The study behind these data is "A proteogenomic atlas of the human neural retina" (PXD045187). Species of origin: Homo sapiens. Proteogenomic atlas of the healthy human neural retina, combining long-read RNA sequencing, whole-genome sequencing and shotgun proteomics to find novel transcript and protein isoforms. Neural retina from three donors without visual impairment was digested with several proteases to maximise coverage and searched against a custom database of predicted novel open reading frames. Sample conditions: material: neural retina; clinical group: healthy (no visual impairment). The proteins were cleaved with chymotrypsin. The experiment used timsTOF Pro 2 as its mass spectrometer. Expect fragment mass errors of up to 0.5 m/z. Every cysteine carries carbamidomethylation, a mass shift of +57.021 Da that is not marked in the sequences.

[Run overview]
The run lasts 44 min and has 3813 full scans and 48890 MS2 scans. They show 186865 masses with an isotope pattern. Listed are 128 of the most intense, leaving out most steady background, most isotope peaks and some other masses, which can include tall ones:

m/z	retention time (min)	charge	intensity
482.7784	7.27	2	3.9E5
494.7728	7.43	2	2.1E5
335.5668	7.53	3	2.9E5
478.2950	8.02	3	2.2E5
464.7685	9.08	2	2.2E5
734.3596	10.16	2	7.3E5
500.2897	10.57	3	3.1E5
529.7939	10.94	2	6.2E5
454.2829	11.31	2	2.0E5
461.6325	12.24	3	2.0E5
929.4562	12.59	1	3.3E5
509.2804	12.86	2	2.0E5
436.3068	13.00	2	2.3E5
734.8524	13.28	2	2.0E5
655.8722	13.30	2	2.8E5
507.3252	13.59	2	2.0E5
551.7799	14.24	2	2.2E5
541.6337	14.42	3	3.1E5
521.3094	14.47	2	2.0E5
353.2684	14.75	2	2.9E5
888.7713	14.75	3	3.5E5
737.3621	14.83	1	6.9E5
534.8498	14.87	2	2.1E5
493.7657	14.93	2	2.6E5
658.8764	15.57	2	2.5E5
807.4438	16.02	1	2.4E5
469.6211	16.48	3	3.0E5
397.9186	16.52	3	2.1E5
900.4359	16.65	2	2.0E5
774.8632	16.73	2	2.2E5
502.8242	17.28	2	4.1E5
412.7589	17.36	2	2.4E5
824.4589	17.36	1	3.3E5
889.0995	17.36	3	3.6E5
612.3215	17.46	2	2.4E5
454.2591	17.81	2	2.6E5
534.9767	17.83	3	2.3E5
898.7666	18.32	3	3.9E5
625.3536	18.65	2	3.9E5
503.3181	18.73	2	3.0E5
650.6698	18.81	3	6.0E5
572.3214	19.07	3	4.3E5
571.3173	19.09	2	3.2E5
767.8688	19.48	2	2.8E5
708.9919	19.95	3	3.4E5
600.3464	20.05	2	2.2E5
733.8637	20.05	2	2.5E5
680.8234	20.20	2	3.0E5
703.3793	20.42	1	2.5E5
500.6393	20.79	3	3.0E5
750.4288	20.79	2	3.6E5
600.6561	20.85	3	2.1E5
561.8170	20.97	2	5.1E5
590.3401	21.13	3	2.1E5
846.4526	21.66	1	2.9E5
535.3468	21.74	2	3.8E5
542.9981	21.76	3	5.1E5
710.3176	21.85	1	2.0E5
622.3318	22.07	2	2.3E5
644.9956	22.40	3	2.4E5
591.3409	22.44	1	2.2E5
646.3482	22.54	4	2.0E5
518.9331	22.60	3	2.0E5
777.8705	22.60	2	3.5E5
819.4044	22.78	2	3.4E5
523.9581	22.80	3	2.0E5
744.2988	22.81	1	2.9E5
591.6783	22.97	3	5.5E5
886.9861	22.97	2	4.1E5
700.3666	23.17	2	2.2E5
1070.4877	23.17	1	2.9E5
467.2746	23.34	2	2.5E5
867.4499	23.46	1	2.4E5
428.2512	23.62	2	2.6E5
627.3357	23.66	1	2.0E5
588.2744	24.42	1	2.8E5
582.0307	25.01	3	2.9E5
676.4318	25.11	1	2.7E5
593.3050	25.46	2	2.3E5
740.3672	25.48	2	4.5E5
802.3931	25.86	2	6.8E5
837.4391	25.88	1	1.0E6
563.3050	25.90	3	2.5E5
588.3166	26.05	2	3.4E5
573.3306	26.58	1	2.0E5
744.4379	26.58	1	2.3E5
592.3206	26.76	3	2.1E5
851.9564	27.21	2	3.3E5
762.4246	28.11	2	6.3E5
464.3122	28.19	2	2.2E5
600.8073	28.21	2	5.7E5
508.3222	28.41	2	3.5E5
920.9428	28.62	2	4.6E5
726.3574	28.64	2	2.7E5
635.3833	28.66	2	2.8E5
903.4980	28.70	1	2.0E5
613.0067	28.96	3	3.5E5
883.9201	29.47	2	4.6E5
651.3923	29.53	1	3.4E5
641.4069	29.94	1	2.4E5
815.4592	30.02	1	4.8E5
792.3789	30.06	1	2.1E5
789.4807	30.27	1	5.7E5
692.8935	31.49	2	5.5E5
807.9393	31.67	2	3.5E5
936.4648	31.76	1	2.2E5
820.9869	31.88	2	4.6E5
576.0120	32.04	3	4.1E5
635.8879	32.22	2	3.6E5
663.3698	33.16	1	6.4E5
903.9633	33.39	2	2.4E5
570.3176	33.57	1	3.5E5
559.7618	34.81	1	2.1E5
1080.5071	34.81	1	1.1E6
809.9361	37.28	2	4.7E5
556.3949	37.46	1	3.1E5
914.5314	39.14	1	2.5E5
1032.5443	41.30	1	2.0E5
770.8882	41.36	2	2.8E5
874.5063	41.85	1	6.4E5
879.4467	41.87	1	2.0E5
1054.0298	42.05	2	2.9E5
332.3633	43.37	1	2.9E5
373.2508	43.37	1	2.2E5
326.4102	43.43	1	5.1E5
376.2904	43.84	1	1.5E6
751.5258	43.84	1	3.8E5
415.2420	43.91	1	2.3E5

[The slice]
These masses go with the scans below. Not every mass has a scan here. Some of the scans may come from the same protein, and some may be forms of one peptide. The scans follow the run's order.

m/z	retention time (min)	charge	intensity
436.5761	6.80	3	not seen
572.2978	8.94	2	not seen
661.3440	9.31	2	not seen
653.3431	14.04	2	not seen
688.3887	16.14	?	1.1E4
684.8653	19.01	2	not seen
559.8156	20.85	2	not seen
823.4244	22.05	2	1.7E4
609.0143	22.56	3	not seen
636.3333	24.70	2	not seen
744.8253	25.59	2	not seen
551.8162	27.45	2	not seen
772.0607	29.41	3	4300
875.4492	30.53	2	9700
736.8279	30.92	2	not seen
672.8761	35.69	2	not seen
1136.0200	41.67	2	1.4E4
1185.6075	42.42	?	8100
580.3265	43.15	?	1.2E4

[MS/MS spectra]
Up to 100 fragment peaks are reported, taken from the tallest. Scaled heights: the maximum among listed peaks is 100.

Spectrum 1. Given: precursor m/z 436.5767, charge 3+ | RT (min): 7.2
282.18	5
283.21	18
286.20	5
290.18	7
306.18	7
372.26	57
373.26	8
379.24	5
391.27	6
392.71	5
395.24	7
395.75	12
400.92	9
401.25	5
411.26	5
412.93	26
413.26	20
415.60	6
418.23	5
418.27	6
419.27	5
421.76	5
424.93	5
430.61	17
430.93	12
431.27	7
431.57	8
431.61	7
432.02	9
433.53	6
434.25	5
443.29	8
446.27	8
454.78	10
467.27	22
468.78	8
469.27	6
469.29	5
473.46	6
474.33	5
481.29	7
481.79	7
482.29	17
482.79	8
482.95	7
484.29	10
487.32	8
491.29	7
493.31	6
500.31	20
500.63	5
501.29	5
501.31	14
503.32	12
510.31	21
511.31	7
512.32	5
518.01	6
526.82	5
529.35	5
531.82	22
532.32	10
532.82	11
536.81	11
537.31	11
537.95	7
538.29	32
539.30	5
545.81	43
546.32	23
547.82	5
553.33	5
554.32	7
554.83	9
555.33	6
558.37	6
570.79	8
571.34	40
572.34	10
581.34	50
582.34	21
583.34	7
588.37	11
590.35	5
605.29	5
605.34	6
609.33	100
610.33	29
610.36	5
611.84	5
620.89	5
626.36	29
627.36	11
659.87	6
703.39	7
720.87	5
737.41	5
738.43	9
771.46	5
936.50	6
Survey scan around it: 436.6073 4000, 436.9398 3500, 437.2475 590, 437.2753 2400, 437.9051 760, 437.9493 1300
Identified fragments: 372.26 [y4], 443.29 [y5 +A], 500.31 [y6 +G], 571.34 [y7 +A], 286.20 [y7(2+)], 467.27 [b4], 538.29 [b5 +A], 609.33 [b6 +A], 737.41 [b7 +K], 936.50 [b10 +AGA], 468.78 [b10(2+)], 545.81 [b12(2+) +PG], 482.29 [y6-H2O], 395.75 [b8-H2O(2+)], 536.81 [b12-H2O(2+)], 510.31 [a5], 581.34 [a6], 430.61 [p-H2O(3+)], 373.26 [y4 isotope], 539.30 [b5 isotope], 572.34 [y7 isotope], 610.33 [b6 isotope]
Potential peptides:
1) (pyro)-QRAQAAKAGAPGKA: 99%

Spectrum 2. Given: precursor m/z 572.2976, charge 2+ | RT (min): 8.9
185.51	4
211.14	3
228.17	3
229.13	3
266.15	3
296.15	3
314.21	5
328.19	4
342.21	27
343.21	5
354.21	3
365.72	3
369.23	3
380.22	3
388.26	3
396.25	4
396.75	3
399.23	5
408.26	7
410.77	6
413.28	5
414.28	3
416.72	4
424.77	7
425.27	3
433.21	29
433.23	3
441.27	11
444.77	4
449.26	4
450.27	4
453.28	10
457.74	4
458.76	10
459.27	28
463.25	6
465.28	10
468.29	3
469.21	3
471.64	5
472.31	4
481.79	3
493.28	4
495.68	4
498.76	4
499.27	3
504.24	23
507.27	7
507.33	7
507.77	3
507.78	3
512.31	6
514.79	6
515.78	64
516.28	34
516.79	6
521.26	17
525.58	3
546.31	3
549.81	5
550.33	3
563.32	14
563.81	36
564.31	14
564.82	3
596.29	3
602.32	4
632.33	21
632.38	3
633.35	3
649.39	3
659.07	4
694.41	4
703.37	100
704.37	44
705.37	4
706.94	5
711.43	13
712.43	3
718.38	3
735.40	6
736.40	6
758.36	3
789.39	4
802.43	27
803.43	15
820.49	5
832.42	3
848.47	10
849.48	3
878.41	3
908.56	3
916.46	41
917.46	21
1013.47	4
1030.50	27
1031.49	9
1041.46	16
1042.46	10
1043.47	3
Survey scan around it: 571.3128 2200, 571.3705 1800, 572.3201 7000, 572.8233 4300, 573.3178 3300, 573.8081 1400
Identified fragments: 296.15 [y3 +GGY], 433.21 [y4 +H], 504.24 [y5 +A], 632.33 [y6 +K], 703.37 [y7 +A], 802.43 [y8 +V], 916.46 [y9 +N], 458.76 [y9(2+)], 1030.50 [y10 +N], 515.78 [y10(2+)], 228.17 [b2 +IN], 342.21 [b3 +N], 441.27 [b4 +V], 512.31 [b5 +A], 711.43 [b7 +KA], 848.47 [b8 +H], 453.28 [b9(2+) +G], 1013.47 [y10-NH3], 211.14 [b2-NH3], 694.41 [b7-NH3], 314.21 [a3], 413.28 [a4], 563.32 [p-H2O(2+)], 704.37 [y7 isotope], 712.43 [b7 isotope], 803.43 [y8 isotope], 849.48 [b8 isotope], 917.46 [y9 isotope], 1031.49 [y10 isotope]
Potential peptides:
1) INNVAKAHGGY: 99%

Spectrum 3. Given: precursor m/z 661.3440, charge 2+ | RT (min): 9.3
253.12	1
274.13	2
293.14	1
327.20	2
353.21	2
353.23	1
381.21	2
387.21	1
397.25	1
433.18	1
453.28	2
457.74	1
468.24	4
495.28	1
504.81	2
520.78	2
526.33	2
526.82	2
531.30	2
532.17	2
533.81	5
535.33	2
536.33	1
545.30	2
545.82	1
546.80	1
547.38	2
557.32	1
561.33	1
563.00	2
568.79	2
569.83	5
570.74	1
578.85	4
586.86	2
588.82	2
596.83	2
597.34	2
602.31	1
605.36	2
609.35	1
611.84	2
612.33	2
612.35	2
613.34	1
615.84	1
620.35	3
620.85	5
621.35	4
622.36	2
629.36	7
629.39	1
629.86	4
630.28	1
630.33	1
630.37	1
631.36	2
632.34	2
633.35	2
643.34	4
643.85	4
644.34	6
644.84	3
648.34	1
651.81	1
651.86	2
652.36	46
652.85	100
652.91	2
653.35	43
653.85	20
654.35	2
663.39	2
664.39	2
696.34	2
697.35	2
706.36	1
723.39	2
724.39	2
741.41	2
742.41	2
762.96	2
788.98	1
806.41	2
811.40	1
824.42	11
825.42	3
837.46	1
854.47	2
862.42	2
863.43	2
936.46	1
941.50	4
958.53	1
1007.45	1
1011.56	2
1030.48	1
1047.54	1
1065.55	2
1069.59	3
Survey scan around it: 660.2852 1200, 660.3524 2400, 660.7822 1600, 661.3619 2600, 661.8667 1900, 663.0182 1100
Identified fragments: 381.21 [y3 +KSM(ox)], 468.24 [y4 +S], 696.34 [y6 +DL], 824.42 [y7 +K], 1065.55 [y9 +LQ], 854.47 [b7], 941.50 [b8 +S], 1069.59 [b9 +K], 353.21 [b3-NH3], 652.36 [p-H2O(2+)], 825.42 [y7 isotope]
Potential peptides:
1) QQLQKDLSKSM(ox): 99%

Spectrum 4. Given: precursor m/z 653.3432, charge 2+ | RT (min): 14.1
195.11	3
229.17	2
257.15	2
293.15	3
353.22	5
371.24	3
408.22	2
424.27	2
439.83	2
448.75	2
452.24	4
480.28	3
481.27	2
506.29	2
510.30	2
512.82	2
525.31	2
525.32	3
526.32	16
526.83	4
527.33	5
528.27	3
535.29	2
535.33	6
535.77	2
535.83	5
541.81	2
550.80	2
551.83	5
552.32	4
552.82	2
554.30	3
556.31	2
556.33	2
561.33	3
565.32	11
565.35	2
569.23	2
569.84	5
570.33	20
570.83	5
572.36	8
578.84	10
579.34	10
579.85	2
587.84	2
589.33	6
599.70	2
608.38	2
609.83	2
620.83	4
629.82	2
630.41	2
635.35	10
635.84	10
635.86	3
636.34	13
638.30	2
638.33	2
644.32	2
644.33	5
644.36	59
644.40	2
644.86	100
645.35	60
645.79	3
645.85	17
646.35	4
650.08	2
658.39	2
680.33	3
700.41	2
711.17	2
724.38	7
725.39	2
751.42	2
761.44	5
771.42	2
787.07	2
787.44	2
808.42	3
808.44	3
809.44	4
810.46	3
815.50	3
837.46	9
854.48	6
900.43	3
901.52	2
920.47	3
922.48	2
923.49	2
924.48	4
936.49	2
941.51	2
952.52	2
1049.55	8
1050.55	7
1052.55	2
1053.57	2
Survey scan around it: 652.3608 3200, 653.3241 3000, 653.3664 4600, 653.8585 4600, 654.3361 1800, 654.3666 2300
Relative to scan 3, the neutral mass is about 16.00 Da lighter. Shared peaks include scan 3's b7 and b8. Moved by the same mass: that scan's y4 to 452.24, y6 to 680.33, y7 to 808.42, y9 to 1049.55.
Identified fragments: 452.24 [y4], 565.32 [y5 +L], 680.33 [y6 +D], 808.42 [y7 +K], 936.49 [y8 +Q], 1049.55 [y9 +L], 257.15 [b2 +QQ], 854.48 [b7], 941.51 [b8 +S], 578.84 [b10(2+) +KS], 353.22 [b3-NH3], 480.28 [b4-H2O], 608.38 [b5-H2O], 724.38 [b6-NH3], 837.46 [b7-NH3], 923.49 [b8-H2O], 924.48 [b8-NH3], 1052.55 [b9-NH3], 526.32 [b9-H2O(2+)], 229.17 [a2], 644.36 [p-H2O(2+)], 725.39 [b6-NH3 isotope], 1050.55 [y9 isotope]
Potential peptides:
1) QQLQKDLSKSM: 99%

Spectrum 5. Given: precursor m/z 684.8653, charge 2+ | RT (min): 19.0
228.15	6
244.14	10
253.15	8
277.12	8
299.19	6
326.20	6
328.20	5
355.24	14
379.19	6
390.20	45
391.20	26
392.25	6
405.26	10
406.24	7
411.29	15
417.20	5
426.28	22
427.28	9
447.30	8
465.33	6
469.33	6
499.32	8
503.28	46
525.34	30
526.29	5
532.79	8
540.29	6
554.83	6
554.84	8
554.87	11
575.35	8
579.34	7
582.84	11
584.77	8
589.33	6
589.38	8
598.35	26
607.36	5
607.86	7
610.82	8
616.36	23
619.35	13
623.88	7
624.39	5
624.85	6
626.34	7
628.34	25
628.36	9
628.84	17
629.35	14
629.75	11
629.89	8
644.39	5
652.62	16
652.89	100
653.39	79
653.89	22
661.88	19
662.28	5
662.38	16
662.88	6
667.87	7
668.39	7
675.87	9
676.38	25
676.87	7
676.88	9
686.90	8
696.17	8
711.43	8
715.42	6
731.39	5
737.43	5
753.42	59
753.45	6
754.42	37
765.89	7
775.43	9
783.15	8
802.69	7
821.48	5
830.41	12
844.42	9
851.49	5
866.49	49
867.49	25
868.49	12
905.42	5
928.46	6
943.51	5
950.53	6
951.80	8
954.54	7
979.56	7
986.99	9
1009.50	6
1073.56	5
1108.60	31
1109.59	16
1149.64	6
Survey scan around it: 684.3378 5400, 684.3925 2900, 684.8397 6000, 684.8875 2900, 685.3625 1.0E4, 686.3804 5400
Identified fragments: 355.24 [y3 +KAH], 426.28 [y4 +A], 525.34 [y5 +V], 753.42 [y7 +NN], 866.49 [y8 +I], 979.56 [y9 +L], 1108.60 [y10 +E], 554.87 [y10(2+)], 628.34 [y11(2+) +M(ox)], 390.20 [b3 +IM(ox)E], 503.28 [b4 +L], 616.36 [b5 +I], 844.42 [b7 +NN], 943.51 [b8 +V], 598.35 [b5-H2O], 675.87 [p-H2O(2+)], 526.29 [y5 isotope], 867.49 [y8 isotope], 1109.59 [y10 isotope]
Potential peptides:
1) IM(ox)ELINNVAKAH: 99%

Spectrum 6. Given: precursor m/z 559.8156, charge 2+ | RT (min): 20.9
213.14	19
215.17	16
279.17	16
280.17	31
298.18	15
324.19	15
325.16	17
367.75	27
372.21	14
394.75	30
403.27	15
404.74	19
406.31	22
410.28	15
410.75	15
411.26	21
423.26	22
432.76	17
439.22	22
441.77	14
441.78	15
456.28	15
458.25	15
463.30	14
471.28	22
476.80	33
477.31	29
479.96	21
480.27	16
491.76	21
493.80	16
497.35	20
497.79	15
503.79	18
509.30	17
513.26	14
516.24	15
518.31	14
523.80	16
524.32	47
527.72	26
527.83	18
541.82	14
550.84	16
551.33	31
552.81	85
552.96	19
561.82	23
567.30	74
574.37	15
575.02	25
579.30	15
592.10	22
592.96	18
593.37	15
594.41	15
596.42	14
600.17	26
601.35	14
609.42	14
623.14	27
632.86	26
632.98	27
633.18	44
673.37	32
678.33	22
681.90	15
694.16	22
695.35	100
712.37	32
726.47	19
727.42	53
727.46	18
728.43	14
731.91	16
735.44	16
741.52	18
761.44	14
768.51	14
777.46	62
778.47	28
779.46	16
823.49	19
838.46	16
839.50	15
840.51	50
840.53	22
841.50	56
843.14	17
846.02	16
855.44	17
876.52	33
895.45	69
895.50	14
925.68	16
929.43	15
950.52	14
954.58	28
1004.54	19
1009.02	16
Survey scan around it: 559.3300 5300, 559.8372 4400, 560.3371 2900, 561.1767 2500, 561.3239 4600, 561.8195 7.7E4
Identified fragments: 279.17 [y2 +IM(ox)], 777.46 [y7], 876.52 [y8 +V], 1004.54 [y10 +AG], 727.42 [b9], 840.51 [b10 +L], 574.37 [y5-H2O], 324.19 [b5-H2O], 509.30 [b7-H2O], 823.49 [b10-NH3], 550.84 [p-H2O(2+)], 778.47 [y7 isotope]
Potential peptides:
1) GGAGVGKTVLIM(ox): 99%

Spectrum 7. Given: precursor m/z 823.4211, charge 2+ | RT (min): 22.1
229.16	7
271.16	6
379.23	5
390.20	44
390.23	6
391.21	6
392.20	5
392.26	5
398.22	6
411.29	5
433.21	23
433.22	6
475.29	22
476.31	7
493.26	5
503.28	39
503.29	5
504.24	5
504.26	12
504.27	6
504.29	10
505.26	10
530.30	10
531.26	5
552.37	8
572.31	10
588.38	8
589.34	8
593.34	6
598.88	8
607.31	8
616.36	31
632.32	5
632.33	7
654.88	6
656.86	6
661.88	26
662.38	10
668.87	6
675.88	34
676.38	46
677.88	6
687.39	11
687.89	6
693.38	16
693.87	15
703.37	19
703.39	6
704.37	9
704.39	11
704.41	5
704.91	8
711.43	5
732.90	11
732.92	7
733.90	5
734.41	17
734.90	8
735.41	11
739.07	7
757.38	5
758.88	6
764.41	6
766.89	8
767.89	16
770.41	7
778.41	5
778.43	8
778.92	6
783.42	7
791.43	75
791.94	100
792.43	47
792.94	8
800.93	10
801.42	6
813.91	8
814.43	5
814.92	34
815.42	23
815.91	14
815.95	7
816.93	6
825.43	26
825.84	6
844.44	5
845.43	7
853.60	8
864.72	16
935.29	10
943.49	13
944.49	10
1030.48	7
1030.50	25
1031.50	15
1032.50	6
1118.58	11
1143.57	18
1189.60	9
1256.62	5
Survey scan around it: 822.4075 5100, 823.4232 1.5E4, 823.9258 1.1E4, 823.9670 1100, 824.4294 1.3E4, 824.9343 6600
Relative to scan 5, this peptide measures about 277.11 Da heavier. Recurring here: that scan's b3, b4, b5, b7 and b8. Shifted by that mass: that scan's y3 to 632.33 (y6 here), y4 to 703.37 (y7 here), y7 to 1030.50 (y10 here), y8 to 1143.57 (y11 here), y9 to 1256.62 (y12 here).
Identified fragments: 433.21 [y4], 504.26 [y5 +A], 632.33 [y6 +K], 703.37 [y7 +A], 1030.50 [y10 +NNV], 1143.57 [y11 +I], 1256.62 [y12 +L], 693.38 [y13(2+) +E], 766.89 [y14(2+) +M(ox)], 390.20 [b3 +IM(ox)E], 503.28 [b4 +L], 616.36 [b5 +I], 844.44 [b7 +NN], 943.49 [b8 +V], 675.88 [b12(2+)], 732.90 [b14(2+) +GG], 475.29 [a4], 588.38 [a5], 572.31 [y11(2+) or b10(2+)], 814.43 [p-H2O(2+)], 944.49 [b8 isotope], 1031.50 [y10 isotope]
Potential peptides:
1) IM(ox)ELINNVAKAHGGY: 99%

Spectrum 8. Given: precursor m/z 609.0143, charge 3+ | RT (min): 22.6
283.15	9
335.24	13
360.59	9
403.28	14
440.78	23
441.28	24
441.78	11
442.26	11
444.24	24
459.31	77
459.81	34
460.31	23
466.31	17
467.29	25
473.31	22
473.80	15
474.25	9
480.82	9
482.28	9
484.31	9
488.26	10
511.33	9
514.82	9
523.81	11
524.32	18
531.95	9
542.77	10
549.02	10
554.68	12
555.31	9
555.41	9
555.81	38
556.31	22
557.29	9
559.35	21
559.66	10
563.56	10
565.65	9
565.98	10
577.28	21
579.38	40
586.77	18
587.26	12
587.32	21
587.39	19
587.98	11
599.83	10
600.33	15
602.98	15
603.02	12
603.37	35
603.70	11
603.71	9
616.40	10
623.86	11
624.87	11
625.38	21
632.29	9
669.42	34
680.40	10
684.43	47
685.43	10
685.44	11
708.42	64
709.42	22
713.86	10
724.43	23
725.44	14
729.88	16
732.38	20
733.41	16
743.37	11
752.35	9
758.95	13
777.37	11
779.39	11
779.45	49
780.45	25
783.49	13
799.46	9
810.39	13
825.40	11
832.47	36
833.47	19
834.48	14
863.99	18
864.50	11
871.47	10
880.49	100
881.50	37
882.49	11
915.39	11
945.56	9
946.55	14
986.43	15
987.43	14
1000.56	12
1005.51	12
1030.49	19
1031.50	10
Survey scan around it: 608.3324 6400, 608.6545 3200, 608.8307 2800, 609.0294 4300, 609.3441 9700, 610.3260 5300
Identified fragments: 466.31 [y3 +KRY], 579.38 [y4 +I], 708.42 [y5 +E], 779.45 [y6 +A], 880.49 [y7 +T], 440.78 [y7(2+)], 441.28 [b4], 669.42 [b6 +LD], 832.47 [b7 +Y], 945.56 [b8 +I], 473.31 [b8(2+)], 523.81 [b9(2+) +T], 559.35 [b10(2+) +A], 623.86 [b11(2+) +E], 680.40 [b12(2+) +I], 603.37 [p-H2O(3+)], 709.42 [y5 isotope], 780.45 [y6 isotope], 833.47 [b7 isotope], 881.50 [y7 isotope]
Potential peptides:
1) VGKRLDYITAEIKRY: 99%

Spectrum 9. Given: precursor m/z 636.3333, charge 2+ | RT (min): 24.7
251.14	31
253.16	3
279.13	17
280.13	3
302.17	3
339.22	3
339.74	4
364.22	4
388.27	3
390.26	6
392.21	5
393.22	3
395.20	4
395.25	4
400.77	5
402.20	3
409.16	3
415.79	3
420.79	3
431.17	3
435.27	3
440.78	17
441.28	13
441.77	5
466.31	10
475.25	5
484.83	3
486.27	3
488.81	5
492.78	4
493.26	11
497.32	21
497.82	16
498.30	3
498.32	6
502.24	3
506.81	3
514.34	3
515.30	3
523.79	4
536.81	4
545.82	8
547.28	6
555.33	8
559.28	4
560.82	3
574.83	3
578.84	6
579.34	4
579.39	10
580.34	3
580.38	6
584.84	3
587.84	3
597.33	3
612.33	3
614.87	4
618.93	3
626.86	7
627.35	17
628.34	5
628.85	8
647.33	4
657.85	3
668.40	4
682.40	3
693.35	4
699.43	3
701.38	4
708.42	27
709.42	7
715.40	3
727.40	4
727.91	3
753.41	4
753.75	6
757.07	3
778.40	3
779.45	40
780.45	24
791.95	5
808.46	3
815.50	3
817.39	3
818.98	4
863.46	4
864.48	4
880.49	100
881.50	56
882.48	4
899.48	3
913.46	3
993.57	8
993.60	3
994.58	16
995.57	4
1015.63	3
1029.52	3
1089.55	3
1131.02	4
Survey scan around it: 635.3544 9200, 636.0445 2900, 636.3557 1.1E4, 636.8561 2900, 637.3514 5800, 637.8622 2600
Relative to scan 8, the neutral mass is about 553.37 Da lighter. The peaks in common include scan 8's y3, y4, y5, y6, y7 and y7(2+). Moved by the same mass: that scan's b7 to 279.13 (b2 here), b8 to 392.21 (b3 here).
Identified fragments: 466.31 [y3 +KRY], 579.39 [y4 +I], 708.42 [y5 +E], 779.45 [y6 +A], 880.49 [y7 +T], 440.78 [y7(2+)], 993.57 [y8 +I], 497.32 [y8(2+)], 279.13 [b2 +DY], 392.21 [b3 +I], 493.26 [b4 +T], 693.35 [b6 +AE], 545.82 [b9(2+) +IKR], 863.46 [y7-NH3], 475.25 [b4-H2O], 251.14 [a2], 364.22 [a3], 627.35 [p-H2O(2+)], 580.34 [y4 isotope], 709.42 [y5 isotope], 780.45 [y6 isotope], 881.50 [y7 isotope]
Potential peptides:
1) DYITAEIKRY: 99%

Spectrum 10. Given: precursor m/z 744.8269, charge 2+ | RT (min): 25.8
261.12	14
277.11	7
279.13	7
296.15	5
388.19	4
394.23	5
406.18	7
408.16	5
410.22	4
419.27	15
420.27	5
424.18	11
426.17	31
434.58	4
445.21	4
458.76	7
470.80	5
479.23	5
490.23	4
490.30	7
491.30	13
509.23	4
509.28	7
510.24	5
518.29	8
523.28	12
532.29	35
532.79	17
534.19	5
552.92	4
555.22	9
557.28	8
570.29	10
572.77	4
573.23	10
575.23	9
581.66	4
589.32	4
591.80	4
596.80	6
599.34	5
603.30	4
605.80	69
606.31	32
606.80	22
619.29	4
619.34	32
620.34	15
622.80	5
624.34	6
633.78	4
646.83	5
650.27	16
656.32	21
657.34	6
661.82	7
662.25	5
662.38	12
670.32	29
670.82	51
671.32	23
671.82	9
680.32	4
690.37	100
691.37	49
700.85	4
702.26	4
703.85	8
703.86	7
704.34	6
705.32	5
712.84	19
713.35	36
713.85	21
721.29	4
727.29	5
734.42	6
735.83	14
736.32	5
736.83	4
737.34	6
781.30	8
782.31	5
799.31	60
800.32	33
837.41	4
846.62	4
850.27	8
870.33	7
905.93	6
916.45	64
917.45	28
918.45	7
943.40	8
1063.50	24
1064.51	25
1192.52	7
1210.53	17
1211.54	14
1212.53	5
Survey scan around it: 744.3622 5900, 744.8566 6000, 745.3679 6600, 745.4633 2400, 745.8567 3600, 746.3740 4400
Identified fragments: 279.13 [y2 +EM], 426.17 [y3 +M(ox)], 573.23 [y4 +F], 702.26 [y5 +E], 799.31 [y6 +P], 870.33 [y7 +A], 419.27 [b4], 490.30 [b5 +A], 619.34 [b6 +E], 690.37 [b7 +A], 916.45 [b9 +PE], 1063.50 [b10 +F], 532.29 [b10(2+)], 1210.53 [b11 +M(ox)], 605.80 [b11(2+)], 670.32 [b12(2+) +E], 261.12 [y2-H2O], 408.16 [y3-H2O], 555.22 [y4-H2O], 781.30 [y6-H2O], 1192.52 [b11-H2O], 662.38 [a7], 735.83 [p-H2O(2+)], 420.27 [b4 isotope], 620.34 [b6 isotope], 691.37 [b7 isotope], 782.31 [y6-H2O isotope], 800.32 [y6 isotope], 917.45 [b9 isotope], 1211.54 [b11 isotope]
Potential peptides:
1) APIHAEAPEFM(ox)EM: 99%

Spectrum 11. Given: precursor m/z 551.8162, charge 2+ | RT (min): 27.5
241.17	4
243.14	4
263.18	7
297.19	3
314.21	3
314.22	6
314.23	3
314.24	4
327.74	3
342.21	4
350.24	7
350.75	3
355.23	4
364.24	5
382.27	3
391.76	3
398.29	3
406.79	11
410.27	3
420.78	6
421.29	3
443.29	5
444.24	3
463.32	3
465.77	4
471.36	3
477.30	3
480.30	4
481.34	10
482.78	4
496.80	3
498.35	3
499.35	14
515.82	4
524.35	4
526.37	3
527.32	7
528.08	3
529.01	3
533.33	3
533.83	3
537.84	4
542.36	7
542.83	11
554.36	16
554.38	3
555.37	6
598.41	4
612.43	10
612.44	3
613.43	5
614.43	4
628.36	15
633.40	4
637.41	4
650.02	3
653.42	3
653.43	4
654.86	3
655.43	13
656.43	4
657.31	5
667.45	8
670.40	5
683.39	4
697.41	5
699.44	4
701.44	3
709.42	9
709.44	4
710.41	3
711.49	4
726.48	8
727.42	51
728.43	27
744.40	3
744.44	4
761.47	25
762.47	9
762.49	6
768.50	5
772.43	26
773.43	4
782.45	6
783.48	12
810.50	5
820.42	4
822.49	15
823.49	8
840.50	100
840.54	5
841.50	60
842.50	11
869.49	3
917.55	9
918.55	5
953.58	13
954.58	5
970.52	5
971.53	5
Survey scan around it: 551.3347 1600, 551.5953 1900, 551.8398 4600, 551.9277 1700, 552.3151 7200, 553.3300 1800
Against scan 6, this peptide measures about 16.00 Da lighter. The peaks in common include that scan's b9 and b10. Moved by the same mass: that scan's y2 to 263.18, y7 to 761.47.
Identified fragments: 263.18 [y2 +IM], 761.47 [y7], 917.55 [y9 +GV], 243.14 [b4], 342.21 [b5 +V], 527.32 [b7 +GK], 628.36 [b8 +T], 727.42 [b9 +V], 840.50 [b10 +L], 953.58 [b11 +I], 744.44 [y7-NH3], 709.42 [b9-H2O], 822.49 [b10-H2O], 314.22 [a5], 499.35 [a7], 542.83 [p-H2O(2+)], 728.43 [b9 isotope], 762.47 [y7 isotope], 918.55 [y9 isotope], 954.58 [b11 isotope]
Potential peptides:
1) GGAGVGKTVLIM: 99%

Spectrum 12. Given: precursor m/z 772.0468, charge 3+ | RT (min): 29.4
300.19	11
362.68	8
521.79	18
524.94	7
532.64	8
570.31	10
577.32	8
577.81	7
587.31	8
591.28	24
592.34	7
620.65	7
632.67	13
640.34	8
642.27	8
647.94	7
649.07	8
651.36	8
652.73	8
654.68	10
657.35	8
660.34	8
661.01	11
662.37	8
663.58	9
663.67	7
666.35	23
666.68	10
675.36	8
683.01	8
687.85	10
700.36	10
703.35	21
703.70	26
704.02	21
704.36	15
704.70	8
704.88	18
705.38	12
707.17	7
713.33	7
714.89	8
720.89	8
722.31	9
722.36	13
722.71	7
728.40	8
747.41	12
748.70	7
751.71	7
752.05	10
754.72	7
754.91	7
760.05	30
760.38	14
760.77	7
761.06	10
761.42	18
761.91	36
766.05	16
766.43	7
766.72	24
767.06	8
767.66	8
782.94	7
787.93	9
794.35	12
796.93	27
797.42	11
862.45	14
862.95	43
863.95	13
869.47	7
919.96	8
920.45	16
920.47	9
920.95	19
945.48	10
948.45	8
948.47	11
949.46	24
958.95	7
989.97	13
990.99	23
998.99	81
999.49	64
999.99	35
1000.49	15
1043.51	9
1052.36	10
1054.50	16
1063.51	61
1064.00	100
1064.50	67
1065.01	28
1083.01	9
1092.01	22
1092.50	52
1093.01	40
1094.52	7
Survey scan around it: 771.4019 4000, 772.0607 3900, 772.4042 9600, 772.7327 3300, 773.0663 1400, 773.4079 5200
Identified fragments: 591.28 [y6], 722.36 [y7 +M], 1043.51 [y20(2+)], 1093.01 [y21(2+) +V], 300.19 [b3 +EVA], 1052.36 [b10], 654.68 [b12(2+) +VR], 761.42 [b14(2+) +TI], 796.93 [b15(2+) +A], 862.45 [b16(2+) +M], 919.96 [b17(2+) +D], 948.47 [b18(2+) +G], 998.99 [b19(2+) +T], 1064.00 [b20(2+) +E], 1092.50 [b21(2+) +G], 660.34 [b6-H2O], 592.34 [y6 isotope]
Potential peptides:
1) EVAQHLGESTVRTIAMDGTEGL: 99%

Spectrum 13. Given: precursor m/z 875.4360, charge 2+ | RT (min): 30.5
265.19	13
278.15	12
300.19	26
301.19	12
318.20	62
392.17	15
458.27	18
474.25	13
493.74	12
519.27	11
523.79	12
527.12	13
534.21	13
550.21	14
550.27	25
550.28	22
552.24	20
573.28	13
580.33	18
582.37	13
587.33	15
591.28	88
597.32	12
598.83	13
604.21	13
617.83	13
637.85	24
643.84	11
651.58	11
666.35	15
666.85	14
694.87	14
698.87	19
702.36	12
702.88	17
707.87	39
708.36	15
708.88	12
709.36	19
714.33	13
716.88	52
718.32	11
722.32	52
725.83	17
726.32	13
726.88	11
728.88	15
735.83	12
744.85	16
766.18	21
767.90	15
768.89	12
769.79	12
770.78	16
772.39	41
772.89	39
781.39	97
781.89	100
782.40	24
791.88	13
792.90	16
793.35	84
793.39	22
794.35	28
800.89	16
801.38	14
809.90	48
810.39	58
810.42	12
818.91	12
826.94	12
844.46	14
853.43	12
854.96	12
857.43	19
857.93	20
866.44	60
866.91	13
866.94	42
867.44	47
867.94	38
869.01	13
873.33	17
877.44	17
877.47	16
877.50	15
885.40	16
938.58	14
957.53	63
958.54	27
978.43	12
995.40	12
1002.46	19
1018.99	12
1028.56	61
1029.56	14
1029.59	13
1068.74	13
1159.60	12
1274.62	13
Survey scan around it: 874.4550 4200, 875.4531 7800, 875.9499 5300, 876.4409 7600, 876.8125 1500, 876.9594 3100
Identified fragments: 318.20 [y3 +EGL], 591.28 [y6 +DGT], 722.32 [y7 +M], 793.35 [y8 +A], 582.37 [y11(2+) +RTI], 725.83 [y14(2+) +STV], 818.91 [y16(2+) +GE], 300.19 [b3 +LGE], 587.33 [b6 +STV], 844.46 [b8 +RT], 957.53 [b9 +I], 1028.56 [b10 +A], 1159.60 [b11 +M], 1274.62 [b12 +D], 458.27 [y5-H2O], 573.28 [y6-H2O or y11-H2O(2+)], 716.88 [b14(2+) or y14-H2O(2+)], 781.39 [b15(2+) or y15-H2O(2+)], 809.90 [b16(2+) or y16-H2O(2+)], 866.44 [p-H2O(2+)], 958.54 [b9 isotope], 1029.56 [b10 isotope]
Potential peptides:
1) LGESTVRTIAMDGTEGL: 99%

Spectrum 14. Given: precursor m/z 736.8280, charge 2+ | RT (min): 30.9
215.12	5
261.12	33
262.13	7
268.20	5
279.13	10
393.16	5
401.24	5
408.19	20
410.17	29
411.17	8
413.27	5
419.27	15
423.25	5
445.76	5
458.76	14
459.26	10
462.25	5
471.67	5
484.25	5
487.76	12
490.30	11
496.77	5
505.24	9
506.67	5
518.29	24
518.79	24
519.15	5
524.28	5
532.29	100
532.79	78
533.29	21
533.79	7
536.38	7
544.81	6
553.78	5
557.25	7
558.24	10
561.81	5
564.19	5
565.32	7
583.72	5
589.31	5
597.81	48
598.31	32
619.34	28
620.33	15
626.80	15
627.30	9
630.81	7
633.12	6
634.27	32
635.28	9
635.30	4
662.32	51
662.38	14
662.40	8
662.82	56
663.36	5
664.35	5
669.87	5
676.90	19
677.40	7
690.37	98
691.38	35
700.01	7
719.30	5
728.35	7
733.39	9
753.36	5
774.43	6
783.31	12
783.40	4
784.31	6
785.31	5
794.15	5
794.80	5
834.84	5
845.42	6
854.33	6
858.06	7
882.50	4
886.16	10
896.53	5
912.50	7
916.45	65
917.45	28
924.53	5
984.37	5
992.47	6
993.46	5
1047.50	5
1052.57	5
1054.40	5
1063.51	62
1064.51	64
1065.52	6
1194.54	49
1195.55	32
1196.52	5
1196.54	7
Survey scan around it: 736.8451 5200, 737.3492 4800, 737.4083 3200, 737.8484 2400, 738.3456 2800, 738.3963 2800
Against scan 10, this peptide measures about 16.00 Da lighter. Recurring here: scan 10's b4, b5, b6, b7, b9, b10, b10(2+) and y2. Shifted by that mass, divided by the ion's charge: that scan's b11 to 1194.54, b11(2+) to 597.81, b12(2+) to 662.32, y3 to 410.17, y4 to 557.25.
Identified fragments: 279.13 [y2 +EM], 410.17 [y3 +M], 557.25 [y4 +F], 783.31 [y6 +PE], 854.33 [y7 +A], 1054.40 [y9 +AE], 419.27 [b4], 490.30 [b5 +A], 619.34 [b6 +E], 690.37 [b7 +A], 916.45 [b9 +PE], 458.76 [b9(2+)], 1063.51 [b10 +F], 532.29 [b10(2+)], 1194.54 [b11 +M], 597.81 [b11(2+)], 662.32 [b12(2+) +E], 261.12 [y2-H2O], 401.24 [b4-H2O], 462.25 [a5], 411.17 [y3 isotope], 620.33 [b6 isotope], 691.38 [b7 isotope], 917.45 [b9 isotope], 1195.55 [b11 isotope]
Potential peptides:
1) APIHAEAPEFMEM: 99%

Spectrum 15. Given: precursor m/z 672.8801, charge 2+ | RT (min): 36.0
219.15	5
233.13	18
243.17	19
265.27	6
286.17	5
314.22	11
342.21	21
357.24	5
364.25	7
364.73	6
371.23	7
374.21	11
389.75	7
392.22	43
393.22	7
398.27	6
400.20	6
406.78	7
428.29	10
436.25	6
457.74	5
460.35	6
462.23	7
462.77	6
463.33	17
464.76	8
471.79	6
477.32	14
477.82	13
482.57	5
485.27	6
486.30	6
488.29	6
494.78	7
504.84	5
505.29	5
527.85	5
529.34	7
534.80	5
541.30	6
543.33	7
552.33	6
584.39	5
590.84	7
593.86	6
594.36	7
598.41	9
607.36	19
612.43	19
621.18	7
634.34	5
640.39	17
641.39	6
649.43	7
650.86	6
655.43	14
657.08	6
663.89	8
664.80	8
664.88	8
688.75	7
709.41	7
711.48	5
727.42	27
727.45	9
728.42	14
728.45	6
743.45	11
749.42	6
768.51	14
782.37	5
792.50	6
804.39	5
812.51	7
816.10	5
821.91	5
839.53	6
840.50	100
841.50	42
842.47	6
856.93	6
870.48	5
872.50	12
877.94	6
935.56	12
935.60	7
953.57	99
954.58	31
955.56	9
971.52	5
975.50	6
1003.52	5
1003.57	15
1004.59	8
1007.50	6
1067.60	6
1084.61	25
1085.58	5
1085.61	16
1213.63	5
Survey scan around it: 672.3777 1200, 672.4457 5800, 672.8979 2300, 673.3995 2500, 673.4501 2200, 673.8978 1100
Against scan 11, the neutral mass is about 242.13 Da heavier. Recurring here: scan 11's b5, b9, b10 and b11. Shifted by that mass: scan 11's y2 to 505.29 (y4 here), y7 to 1003.57 (y9 here).
Identified fragments: 392.22 [y3 +MEL], 505.29 [y4 +I], 1003.57 [y9], 342.21 [b5], 727.42 [b9], 840.50 [b10 +L], 953.57 [b11 +I], 477.32 [b11(2+)], 1084.61 [b12 +M], 1213.63 [b13 +E], 374.21 [y3-H2O], 464.76 [y8-H2O(2+)], 709.41 [b9-H2O], 935.56 [b11-H2O], 1067.60 [b12-NH3], 314.22 [a5], 371.23 [a6], 812.51 [a10], 243.17 [b4 or y2-H2O], 663.89 [p-H2O(2+)], 393.22 [y3 isotope], 841.50 [b10 isotope], 954.58 [b11 isotope], 1004.59 [y9 isotope]
Potential peptides:
1) GGAGVGKTVLIMEL: 99%

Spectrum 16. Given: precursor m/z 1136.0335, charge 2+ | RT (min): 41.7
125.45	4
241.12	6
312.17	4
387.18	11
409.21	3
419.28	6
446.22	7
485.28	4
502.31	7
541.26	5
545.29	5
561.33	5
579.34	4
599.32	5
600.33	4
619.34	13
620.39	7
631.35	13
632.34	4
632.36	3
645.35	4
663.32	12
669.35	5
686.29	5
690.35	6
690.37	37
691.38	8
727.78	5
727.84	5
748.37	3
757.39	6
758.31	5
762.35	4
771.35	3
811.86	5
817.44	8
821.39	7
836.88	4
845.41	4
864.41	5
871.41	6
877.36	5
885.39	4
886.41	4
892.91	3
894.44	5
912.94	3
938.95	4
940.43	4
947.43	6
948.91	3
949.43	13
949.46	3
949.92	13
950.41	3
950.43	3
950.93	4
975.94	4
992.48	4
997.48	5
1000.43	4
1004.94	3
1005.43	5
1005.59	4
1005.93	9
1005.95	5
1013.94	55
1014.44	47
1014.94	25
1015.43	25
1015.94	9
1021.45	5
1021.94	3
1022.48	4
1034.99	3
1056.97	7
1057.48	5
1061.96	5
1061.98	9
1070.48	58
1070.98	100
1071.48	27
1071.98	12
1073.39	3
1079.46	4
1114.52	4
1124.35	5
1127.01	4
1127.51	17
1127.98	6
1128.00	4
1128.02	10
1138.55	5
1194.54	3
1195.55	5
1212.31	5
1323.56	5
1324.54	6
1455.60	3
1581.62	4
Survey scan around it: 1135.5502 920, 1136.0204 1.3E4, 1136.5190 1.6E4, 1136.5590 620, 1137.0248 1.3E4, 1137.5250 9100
Against scan 14, this peptide measures about 798.41 Da heavier. The peaks in common include that scan's b4, b6, b7 and b11.
Identified fragments: 502.31 [y4], 631.35 [y5 +E], 817.44 [y7 +SV], 419.28 [b4], 619.34 [b6 +AE], 690.37 [b7 +A], 1194.54 [b11], 1323.56 [b12 +E], 949.43 [b17(2+)], 1013.94 [b18(2+) +E], 1070.98 [b19(2+) +I], 485.28 [y4-NH3], 1061.98 [b19-NH3(2+) or b19-H2O(2+)], 1127.01 [p-H2O(2+)], 1128.02 [p-NH3(2+)], 620.39 [b6 isotope], 632.34 [y5 isotope], 691.38 [b7 isotope]
Potential peptides:
1) APIHAEAPEFMEMSVEQEIL: 98%

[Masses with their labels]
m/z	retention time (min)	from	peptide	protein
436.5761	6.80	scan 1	(pyro)-QRAQAAKAGAPGKA	PFDN6
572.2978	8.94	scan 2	INNVAKAHGGY	ATP5F1B
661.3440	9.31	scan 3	QQLQKDLSKSM(ox)	PFDN6
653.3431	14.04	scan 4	QQLQKDLSKSM	PFDN6
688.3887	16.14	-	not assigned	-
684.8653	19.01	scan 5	IM(ox)ELINNVAKAH	ATP5F1B
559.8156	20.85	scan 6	GGAGVGKTVLIM(ox)	ATP5F1B
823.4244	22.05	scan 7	IM(ox)ELINNVAKAHGGY	ATP5F1B
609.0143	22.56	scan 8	VGKRLDYITAEIKRY	PFDN6
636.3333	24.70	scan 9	DYITAEIKRY	PFDN6
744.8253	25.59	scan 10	APIHAEAPEFM(ox)EM	ATP5F1B
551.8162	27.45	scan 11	GGAGVGKTVLIM	ATP5F1B
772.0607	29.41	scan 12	EVAQHLGESTVRTIAMDGTEGL	ATP5F1B
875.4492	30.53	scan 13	LGESTVRTIAMDGTEGL	ATP5F1B
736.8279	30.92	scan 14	APIHAEAPEFMEM	ATP5F1B
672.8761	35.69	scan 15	GGAGVGKTVLIMEL	ATP5F1B
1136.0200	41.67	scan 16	APIHAEAPEFMEMSVEQEIL	ATP5F1B
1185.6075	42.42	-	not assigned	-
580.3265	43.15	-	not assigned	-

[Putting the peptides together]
- Scans 1, 3, 4, 8 and 9: 4 peptides of Prefoldin subunit 6 (PFDN6, O15212). These scans cover residues 17-27, 76-90 and 116-129 of its 129 residues.
- Scans 2, 5, 6, 7, 10, 11, 12, 13, 14, 15 and 16: 9 peptides of ATP synthase F(1) complex subunit beta, mitochondrial (ATP5F1B, P06576). These scans cover residues 98-119, 164-183 and 206-230 of its 529 residues.